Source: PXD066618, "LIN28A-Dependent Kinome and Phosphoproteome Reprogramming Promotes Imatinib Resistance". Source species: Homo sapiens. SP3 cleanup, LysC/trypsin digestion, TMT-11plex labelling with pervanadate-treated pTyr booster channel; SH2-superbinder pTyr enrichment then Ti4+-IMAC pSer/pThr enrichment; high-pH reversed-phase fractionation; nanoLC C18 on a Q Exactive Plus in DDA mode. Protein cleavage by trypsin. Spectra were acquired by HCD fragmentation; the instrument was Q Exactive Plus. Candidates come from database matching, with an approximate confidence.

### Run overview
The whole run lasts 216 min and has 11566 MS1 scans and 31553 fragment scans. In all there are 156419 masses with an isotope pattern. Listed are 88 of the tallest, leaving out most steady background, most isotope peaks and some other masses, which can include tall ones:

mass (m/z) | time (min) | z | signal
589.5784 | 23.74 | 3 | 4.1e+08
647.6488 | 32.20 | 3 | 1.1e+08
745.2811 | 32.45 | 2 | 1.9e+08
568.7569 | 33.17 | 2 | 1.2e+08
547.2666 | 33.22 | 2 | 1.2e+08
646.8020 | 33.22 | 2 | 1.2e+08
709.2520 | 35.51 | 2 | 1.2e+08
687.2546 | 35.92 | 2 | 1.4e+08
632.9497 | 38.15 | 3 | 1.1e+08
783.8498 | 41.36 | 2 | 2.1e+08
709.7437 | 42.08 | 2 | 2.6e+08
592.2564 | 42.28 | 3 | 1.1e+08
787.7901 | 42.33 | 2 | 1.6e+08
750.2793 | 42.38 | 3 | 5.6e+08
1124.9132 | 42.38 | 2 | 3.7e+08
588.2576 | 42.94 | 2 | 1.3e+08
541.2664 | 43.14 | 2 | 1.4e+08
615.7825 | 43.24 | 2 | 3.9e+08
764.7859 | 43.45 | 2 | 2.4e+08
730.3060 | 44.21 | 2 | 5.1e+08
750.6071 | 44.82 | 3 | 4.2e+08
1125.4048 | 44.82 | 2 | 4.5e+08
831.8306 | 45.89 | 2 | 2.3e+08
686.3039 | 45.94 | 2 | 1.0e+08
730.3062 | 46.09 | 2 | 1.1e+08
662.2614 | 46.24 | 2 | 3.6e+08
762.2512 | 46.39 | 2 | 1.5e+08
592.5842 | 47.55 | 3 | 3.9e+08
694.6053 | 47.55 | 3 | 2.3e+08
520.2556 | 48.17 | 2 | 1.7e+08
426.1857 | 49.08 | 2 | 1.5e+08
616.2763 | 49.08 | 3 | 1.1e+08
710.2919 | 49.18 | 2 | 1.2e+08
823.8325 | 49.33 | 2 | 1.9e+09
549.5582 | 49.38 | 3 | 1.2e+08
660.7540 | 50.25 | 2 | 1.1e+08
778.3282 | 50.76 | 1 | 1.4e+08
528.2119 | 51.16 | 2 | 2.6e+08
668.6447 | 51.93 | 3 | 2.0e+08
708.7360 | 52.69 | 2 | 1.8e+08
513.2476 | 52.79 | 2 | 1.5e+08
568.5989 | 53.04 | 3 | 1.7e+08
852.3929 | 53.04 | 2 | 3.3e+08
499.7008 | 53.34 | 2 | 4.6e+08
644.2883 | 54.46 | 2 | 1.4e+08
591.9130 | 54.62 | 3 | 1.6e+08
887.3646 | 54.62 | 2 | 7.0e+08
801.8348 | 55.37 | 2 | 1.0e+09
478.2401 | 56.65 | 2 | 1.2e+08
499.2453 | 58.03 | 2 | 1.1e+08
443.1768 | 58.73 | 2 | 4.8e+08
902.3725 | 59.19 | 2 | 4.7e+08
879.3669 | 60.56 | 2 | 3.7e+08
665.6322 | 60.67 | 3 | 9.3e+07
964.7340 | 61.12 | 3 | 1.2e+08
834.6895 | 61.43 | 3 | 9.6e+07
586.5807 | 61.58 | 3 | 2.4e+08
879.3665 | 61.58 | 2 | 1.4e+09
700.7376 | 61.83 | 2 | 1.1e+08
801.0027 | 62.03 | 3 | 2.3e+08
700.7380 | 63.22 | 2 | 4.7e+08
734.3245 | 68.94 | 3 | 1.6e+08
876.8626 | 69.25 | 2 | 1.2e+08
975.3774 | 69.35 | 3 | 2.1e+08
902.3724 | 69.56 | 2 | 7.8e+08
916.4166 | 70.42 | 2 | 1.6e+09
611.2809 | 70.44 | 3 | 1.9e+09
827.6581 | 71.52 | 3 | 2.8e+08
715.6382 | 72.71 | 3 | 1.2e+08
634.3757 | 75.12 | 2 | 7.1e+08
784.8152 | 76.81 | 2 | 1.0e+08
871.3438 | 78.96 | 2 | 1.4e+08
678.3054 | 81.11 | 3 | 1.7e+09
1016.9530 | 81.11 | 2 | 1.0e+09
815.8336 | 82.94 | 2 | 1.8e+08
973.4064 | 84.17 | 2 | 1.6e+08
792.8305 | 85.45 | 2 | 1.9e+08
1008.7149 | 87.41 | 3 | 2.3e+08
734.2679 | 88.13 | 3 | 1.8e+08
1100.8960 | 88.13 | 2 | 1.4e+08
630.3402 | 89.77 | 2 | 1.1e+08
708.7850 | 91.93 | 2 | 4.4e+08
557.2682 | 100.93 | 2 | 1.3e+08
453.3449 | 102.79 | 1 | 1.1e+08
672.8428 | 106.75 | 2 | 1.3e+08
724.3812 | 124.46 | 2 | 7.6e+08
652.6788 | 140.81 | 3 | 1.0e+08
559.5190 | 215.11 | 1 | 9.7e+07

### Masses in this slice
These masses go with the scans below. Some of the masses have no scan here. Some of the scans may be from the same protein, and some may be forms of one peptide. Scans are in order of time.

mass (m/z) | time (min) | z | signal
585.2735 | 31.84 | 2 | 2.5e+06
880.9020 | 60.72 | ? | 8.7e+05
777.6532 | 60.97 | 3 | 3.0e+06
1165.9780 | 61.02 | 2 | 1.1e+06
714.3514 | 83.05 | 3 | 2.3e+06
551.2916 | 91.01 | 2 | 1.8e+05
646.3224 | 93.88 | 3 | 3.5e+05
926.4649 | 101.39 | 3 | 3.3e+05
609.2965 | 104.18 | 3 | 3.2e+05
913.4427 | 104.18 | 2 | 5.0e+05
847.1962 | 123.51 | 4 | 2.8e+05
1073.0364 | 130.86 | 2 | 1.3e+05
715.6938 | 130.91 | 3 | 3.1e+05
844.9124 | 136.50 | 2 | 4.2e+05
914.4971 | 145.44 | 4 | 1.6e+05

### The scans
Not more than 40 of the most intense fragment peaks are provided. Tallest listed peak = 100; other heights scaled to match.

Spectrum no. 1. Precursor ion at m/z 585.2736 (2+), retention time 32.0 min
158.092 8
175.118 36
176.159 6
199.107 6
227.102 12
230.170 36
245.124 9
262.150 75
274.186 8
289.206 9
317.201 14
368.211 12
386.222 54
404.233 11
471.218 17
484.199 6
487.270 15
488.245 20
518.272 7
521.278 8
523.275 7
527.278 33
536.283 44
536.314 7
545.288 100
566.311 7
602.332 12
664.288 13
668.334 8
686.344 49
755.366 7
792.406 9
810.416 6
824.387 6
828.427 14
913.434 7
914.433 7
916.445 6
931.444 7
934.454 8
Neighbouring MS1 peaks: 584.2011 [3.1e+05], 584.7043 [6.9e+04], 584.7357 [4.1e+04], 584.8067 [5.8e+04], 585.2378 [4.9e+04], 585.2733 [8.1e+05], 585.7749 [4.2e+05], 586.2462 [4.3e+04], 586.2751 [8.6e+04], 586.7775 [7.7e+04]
Assignment: (+229.16)-SS(+79.97)PTPESR, 0.99
Protein: Zinc finger protein 784 (ZNF784, Q8NCA9)
Explained peaks: 175.12 y1 +R | 262.15 y2 +S | 488.25 y4 +PE | 686.34 y6 +PT | 317.20 b1 +(+229.16)-S | 484.20 b2 +S(+79.97) | 158.09 y1-17 | 245.12 y2-17 | 471.22 y4-17 | 668.33 y6-18 | 755.37 y7-98 | 386.22 b2-98 | 664.29 b4-18 | 810.42 b6-98 | 289.21 a1 | 536.28 precursor-98^2+ | 199.11 internal PT | 227.10 internal PE | 230.17 cleaved tag

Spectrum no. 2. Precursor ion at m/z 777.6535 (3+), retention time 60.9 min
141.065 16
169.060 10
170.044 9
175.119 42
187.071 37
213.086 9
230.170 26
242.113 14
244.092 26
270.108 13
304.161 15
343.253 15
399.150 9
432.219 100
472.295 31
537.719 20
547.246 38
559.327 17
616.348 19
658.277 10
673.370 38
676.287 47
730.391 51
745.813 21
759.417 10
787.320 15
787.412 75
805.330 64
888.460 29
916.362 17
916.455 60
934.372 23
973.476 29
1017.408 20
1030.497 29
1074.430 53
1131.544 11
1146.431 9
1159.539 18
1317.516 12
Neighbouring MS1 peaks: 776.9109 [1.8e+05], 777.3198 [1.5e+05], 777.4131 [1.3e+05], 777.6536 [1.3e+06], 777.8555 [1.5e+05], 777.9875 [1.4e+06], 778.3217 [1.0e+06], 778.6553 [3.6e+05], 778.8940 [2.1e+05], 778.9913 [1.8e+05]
Assignment: (+229.16)-LESGGGGEGGEGT(+79.97)EEEDGAER, 0.99
Protein: Protein arginine N-methyltransferase 6 (PRMT6, Q96LA8)
Explained peaks: 175.12 y1 +R | 304.16 y2 +E | 432.22 y4 +GA | 547.25 y5 +D | 676.29 y6 +E | 805.33 y7 +E | 934.37 y8 +E | 343.25 b1 +(+229.16)-L | 472.30 b2 +E | 559.33 b3 +S | 616.35 b4 +G | 673.37 b5 +G | 730.39 b6 +G | 787.41 b7 +G | 916.46 b8 +E | 973.48 b9 +G | 1030.50 b10 +G | 1159.54 b11 +E | 658.28 y6-18 | 787.32 y7-18 | 916.36 y8-18 | 1017.41 y9-98 | 1074.43 y10-98 | 537.72 y10-98^2+ | 1317.52 y13-98 | 759.42 a7 | 888.46 a8 | 1131.54 a11 | 169.06 internal GE-18 | 187.07 internal GE | 244.09 internal GGE | 230.17 cleaved tag

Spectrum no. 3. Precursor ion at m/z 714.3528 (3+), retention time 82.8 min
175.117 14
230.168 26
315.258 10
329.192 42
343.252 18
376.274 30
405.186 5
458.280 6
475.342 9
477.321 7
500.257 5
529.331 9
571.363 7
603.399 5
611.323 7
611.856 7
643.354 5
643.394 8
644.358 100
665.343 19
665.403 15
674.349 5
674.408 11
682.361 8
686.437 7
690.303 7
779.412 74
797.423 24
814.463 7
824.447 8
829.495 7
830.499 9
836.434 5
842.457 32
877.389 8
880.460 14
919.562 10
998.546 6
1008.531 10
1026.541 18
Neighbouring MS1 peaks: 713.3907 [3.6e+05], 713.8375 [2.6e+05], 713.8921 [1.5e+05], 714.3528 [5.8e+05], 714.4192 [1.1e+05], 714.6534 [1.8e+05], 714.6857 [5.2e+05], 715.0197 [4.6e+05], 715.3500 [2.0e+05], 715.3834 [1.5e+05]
Assignment: (+229.16)-IWDPTPSHTPAGAAT(+79.97)PGR, 0.99
Protein: Splicing factor 3B subunit 1 (SF3B1, O75533)
Explained peaks: 175.12 y1 +R | 329.19 y3 +PG | 877.39 y9 | 343.25 b1 +(+229.16)-I | 529.33 b2 +W | 644.36 b3 +D | 842.46 b5 +PT | 1026.54 b7 +PS | 611.32 y7-98 | 682.36 y8-98 | 779.41 y9-98 | 880.46 y10-98 | 824.45 b5-18 | 1008.53 b7-18 | 315.26 a1 | 814.46 a5 | 998.55 a7 | 230.17 cleaved tag

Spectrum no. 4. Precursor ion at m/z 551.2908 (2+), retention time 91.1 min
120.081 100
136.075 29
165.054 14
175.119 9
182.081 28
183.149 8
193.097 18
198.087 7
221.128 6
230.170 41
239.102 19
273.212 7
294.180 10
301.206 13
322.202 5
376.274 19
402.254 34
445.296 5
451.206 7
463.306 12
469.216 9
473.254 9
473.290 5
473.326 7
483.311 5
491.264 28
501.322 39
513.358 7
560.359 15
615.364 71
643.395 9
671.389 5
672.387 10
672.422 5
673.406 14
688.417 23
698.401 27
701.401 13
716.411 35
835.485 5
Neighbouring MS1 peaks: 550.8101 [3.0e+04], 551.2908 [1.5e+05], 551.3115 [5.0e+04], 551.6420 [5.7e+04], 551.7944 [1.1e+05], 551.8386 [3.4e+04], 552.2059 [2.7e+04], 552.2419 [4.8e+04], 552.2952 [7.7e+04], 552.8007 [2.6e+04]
Assignment: (+229.16)-ATVNTFGY, 0.99
Protein: Splicing factor 3B subunit 1 (SF3B1, O75533)
Explained peaks: 182.08 y1 +Y | 239.10 y2 +G | 301.21 b1 +(+229.16)-A | 402.25 b2 +T | 501.32 b3 +V | 615.36 b4 +N | 716.41 b5 +T | 483.31 b3-18 | 698.40 b5-18 | 273.21 a1 | 473.33 a3 | 688.42 a5 | 120.08 immonium F | 136.08 immonium Y | 230.17 cleaved tag

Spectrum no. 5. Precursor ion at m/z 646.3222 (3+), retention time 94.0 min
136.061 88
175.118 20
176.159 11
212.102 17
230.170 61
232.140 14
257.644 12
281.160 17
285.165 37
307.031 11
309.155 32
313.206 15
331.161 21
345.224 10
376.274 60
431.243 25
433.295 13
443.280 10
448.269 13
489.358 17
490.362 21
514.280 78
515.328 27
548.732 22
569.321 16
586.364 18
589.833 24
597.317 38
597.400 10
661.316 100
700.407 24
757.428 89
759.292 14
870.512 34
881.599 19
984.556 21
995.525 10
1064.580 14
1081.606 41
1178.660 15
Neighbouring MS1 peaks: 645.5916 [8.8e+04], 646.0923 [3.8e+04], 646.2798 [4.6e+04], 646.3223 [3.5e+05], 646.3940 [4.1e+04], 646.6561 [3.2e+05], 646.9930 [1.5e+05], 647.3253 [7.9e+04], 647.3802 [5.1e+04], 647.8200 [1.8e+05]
Assignment: (+229.16)-SNT(+79.97)M(+15.99)PPNLGNAGLLGR, 0.75; else (+229.16)-S(+79.97)NTM(+15.99)PPNLGNAGLLGR, 0.25
Protein: SH3KBP1-binding protein 1 (SHKBP1, Q8TBC3)
Explained peaks for the first candidate: 175.12 y1 +R | 232.14 y2 +G | 345.22 y3 +L | 515.33 y5 +GL | 586.36 y6 +A | 700.41 y7 +N | 757.43 y8 +G | 870.51 y9 +L | 984.56 y10 +N | 1081.61 y11 +P | 1178.66 y12 +P | 589.83 y12^2+ | 431.24 b2 +(+229.16)-SN | 759.29 b4 +T(+79.97)M(+15.99) | 1064.58 y11-17 | 514.28 b3-98 | 661.32 b4-98 | 212.10 internal PN | 309.16 internal PPN | 230.17 cleaved tag

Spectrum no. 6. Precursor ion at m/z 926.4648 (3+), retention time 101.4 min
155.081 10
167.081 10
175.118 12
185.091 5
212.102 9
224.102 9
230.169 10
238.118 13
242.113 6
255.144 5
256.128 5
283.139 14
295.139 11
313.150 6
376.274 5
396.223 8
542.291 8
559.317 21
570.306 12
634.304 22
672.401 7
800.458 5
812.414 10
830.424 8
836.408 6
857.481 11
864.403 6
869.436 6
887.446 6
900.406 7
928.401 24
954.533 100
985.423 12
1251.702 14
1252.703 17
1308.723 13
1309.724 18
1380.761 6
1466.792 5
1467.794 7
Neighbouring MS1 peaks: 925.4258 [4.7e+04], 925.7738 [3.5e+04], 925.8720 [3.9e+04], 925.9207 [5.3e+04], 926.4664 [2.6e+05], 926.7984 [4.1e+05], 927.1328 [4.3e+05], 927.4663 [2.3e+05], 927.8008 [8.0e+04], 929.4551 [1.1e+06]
Assignment: (+229.16)-M(+15.99)TSS(+79.97)PVGPGTASAGPSLPGGALPTSVR, 0.65; else (+229.16)-M(+15.99)TS(+79.97)SPVGPGTASAGPSLPGGALPTSVR, 0.15; else (+229.16)-M(+15.99)T(+79.97)SSPVGPGTASAGPSLPGGALPTSVR, 0.05
Protein: Nuclear receptor coactivator 6 (NCOA6, Q14686)
Explained peaks for the first candidate: 175.12 y1 +R | 559.32 y5 | 672.40 y6 +L | 800.46 y8 +GA | 857.48 y9 +G | 954.53 y10 +P | 1251.70 y13 +PSL | 1308.72 y14 +G | 1466.79 y16 +SA | 928.40 b6 | 985.42 b7 +G | 542.29 y5-17 | 634.30 b4-98 | 830.42 b6-98 | 864.40 b6-64 | 887.45 b7-98 | 900.41 a6 | 155.08 internal GP | 167.08 internal PS-18 | 185.09 internal PS | 212.10 internal GPG | 224.10 internal GPS-18 | 238.12 internal PGT-18 | 242.11 internal GPS | 256.13 internal PGT | 283.14 internal PGGA | 313.15 internal GPGT | 396.22 internal PGGAL | 230.17 cleaved tag | 1252.70 y13 isotope | 1309.72 y14 isotope | 1467.79 y16 isotope

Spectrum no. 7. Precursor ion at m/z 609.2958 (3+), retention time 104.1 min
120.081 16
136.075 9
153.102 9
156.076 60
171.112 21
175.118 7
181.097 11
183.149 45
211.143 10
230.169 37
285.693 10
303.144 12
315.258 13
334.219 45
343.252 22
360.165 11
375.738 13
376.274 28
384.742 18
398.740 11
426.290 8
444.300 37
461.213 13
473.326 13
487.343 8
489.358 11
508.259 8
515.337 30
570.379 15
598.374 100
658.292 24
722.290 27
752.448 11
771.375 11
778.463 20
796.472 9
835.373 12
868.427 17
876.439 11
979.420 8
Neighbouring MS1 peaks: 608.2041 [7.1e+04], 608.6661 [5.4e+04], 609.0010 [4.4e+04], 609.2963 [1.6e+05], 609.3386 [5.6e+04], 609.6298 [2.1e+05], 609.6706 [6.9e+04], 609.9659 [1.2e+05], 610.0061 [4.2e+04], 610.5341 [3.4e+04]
Assignment: (+229.16)-LTAT(+79.97)PTPLGGM(+15.99)TGFH, 0.95
Protein: Splicing factor 3B subunit 1 (SF3B1, O75533)
Explained peaks: 156.08 y1 +H | 303.14 y2 +F | 360.17 y3 +G | 461.21 y4 +T | 722.29 y7 +GGM(+15.99) | 835.37 y8 +L | 343.25 b1 +(+229.16)-L | 444.30 b2 +T | 515.34 b3 +A | 658.29 y7-64 | 771.38 y8-64 | 868.43 y9-64 | 426.29 b2-18 | 598.37 b4-98 | 796.47 b6-98 | 876.44 b6-18 | 315.26 a1 | 487.34 a3 | 171.11 internal LG | 183.15 internal PL-28 | 211.14 internal PL | 120.08 immonium F | 230.17 cleaved tag

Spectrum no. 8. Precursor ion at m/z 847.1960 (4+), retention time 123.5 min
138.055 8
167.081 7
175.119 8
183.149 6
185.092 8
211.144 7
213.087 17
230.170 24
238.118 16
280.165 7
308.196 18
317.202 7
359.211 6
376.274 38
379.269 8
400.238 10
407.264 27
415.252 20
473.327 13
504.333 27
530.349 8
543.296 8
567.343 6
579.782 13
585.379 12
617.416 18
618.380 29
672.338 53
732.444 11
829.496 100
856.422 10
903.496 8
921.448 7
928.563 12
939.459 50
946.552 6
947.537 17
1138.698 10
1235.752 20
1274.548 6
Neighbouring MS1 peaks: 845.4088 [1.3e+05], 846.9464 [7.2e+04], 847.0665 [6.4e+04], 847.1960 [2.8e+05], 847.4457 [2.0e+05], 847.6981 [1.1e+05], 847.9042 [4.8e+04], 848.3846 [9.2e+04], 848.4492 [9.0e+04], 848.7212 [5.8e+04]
Assignment: (+229.16)-SPEEPST(+79.97)PGTVVSSPSISTPPIVPDIQK(+229.16) as its M+1 isotope, 0.80
Protein: Pre-mRNA cleavage complex 2 protein Pcf11 (PCF11, O94913), if the peptide is right
Explained peaks: 376.27 y1 +K(+229.16) | 504.33 y2 +Q | 617.42 y3 +I | 732.44 y4 +D | 829.50 y5 +P | 415.25 y5^2+ | 928.56 y6 +V | 1138.70 y8 +PI | 1235.75 y9 +P | 618.38 y9^2+ | 317.20 b1 +(+229.16)-S | 543.30 b3 +PE | 672.34 b4 +E | 856.42 b6 +PS | 939.46 b7-98 | 1274.55 b10-18 | 167.08 internal PS-18 | 183.15 internal PI-28 | 185.09 internal PS | 211.14 internal PI | 213.09 internal PD | 308.20 internal PPI | 407.26 internal PPIV | 230.17 cleaved tag

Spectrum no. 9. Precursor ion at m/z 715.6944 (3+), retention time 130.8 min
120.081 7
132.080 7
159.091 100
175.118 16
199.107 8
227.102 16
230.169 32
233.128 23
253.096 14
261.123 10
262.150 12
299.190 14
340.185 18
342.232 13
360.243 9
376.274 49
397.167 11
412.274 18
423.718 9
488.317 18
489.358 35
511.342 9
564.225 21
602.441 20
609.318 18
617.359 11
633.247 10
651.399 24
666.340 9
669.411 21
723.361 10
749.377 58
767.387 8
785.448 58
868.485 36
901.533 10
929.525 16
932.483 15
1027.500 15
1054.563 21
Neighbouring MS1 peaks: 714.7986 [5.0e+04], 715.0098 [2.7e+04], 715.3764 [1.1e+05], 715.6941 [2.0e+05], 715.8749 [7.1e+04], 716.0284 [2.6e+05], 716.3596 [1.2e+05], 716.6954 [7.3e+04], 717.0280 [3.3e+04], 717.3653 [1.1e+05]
Assignment: (+229.16)-S(+79.97)LVGTPYWM(+15.99)APELISR, 0.99
Protein: Serine/threonine-protein kinase PAK 4 (PAK4, O96013)
Explained peaks: 175.12 y1 +R | 262.15 y2 +S | 488.32 y4 +LI | 617.36 y5 +E | 785.45 y7 +AP | 932.48 y8 +M(+15.99) | 397.17 b1 +(+229.16)-S(+79.97) | 609.32 b3 +LV | 666.34 b4 +G | 767.39 b5 +T | 1027.50 b7 +PY | 868.49 y8-64 | 1054.56 y9-64 | 412.27 b2-98 | 511.34 b3-98 | 669.41 b5-98 | 749.38 b5-18 | 929.53 b7-98 | 199.11 internal TP | 227.10 internal PE | 233.13 internal PY-28 | 261.12 internal PY | 340.19 internal PEL | 159.09 immonium W | 230.17 cleaved tag

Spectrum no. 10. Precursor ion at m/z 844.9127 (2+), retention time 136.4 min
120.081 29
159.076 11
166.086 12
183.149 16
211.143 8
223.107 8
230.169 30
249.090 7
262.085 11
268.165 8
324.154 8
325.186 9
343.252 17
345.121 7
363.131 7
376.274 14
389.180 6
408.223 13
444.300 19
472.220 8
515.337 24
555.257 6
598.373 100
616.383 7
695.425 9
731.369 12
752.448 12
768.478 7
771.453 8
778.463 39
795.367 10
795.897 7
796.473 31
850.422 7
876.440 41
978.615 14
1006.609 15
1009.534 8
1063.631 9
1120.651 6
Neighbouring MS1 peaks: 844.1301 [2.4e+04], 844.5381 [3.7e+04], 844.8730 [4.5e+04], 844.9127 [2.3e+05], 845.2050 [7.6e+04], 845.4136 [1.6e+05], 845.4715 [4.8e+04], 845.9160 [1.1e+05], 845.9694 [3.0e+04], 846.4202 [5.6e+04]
Relative to scan 7, the neutral mass is about 137.05 Da lighter. The peaks in common include scan 7's b1, b2 and b3. Shifted by that mass: scan 7's y2 to 166.09 (y1 here), y3 to 223.11 (y2 here), y4 to 324.15 (y3 here).
Assignment: (+229.16)-LTAT(+79.97)PTPLGGM(+15.99)TGF, 0.65; else (+229.16)-LTATPT(+79.97)PLGGM(+15.99)TGF, 0.30
Protein: Splicing factor 3B subunit 1 (SF3B1, O75533)
Explained peaks for the first candidate: 166.09 y1 +F | 223.11 y2 +G | 324.15 y3 +T | 795.37 y8 | 343.25 b1 +(+229.16)-L | 444.30 b2 +T | 515.34 b3 +A | 731.37 y8-64 | 598.37 b4-98 | 695.43 b5-98 | 796.47 b6-98 | 876.44 b6-18 | 1006.61 b8-98 | 1063.63 b9-98 | 1120.65 b10-98 | 159.08 internal TG | 183.15 internal PL-28 | 211.14 internal PL | 249.09 internal M(+15.99)T | 262.09 internal GGM(+15.99) | 268.17 internal PLG | 325.19 internal PLGG | 363.13 internal GGM(+15.99)T | 472.22 internal PLGGM(+15.99) | 120.08 immonium F | 230.17 cleaved tag

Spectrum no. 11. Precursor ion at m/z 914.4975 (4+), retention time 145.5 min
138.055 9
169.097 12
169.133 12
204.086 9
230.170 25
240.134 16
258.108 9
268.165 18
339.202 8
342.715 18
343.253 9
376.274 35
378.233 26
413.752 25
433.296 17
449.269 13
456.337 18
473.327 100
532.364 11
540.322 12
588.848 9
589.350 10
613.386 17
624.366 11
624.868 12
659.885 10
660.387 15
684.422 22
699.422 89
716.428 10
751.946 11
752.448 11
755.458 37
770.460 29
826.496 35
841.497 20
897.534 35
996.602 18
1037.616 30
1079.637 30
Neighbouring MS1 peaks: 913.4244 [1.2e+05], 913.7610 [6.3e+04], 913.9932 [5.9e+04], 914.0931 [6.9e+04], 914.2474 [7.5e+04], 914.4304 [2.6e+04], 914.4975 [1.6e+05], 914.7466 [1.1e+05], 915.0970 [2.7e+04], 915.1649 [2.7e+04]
Assignment: unknown

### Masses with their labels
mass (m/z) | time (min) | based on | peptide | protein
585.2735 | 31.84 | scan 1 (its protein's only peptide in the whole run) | (+229.16)-SS(+79.97)PTPESR | ZNF784 (rests on one peptide)
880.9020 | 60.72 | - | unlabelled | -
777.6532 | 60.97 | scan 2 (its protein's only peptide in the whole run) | (+229.16)-LESGGGGEGGEGT(+79.97)EEEDGAER | PRMT6 (rests on one peptide)
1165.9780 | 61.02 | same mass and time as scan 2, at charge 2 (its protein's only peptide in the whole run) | (+229.16)-LESGGGGEGGEGT(+79.97)EEEDGAER | PRMT6 (rests on one peptide)
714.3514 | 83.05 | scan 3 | (+229.16)-IWDPTPSHTPAGAAT(+79.97)PGR | SF3B1
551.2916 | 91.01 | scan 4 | (+229.16)-ATVNTFGY | SF3B1
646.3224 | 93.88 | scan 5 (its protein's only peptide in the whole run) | (+229.16)-SNT(+79.97)M(+15.99)PPNLGNAGLLGR (site uncertain) | SHKBP1 (rests on one peptide)
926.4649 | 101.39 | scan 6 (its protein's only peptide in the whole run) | (+229.16)-M(+15.99)TSS(+79.97)PVGPGTASAGPSLPGGALPTSVR (site uncertain) | NCOA6 (rests on one peptide)
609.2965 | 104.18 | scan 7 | (+229.16)-LTAT(+79.97)PTPLGGM(+15.99)TGFH | SF3B1
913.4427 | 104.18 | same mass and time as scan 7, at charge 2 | (+229.16)-LTAT(+79.97)PTPLGGM(+15.99)TGFH | SF3B1
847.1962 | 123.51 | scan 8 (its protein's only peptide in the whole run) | (+229.16)-SPEEPST(+79.97)PGTVVSSPSISTPPIVPDIQK(+229.16) as its M+1 isotope (uncertain) | PCF11, if the peptide is right (rests on one peptide)
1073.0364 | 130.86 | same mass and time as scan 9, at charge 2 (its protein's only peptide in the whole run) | (+229.16)-S(+79.97)LVGTPYWM(+15.99)APELISR | PAK4 (rests on one peptide)
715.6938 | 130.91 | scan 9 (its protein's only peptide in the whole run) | (+229.16)-S(+79.97)LVGTPYWM(+15.99)APELISR | PAK4 (rests on one peptide)
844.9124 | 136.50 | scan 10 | (+229.16)-LTAT(+79.97)PTPLGGM(+15.99)TGF (site uncertain) | SF3B1
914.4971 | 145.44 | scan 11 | unlabelled | -

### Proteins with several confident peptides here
- Scans 3, 4, 7 and 10: 4 peptides of Splicing factor 3B subunit 1 (SF3B1, O75533). These scans cover residues 253-270, 431-445 and 1076-1083 of its 1304 residues.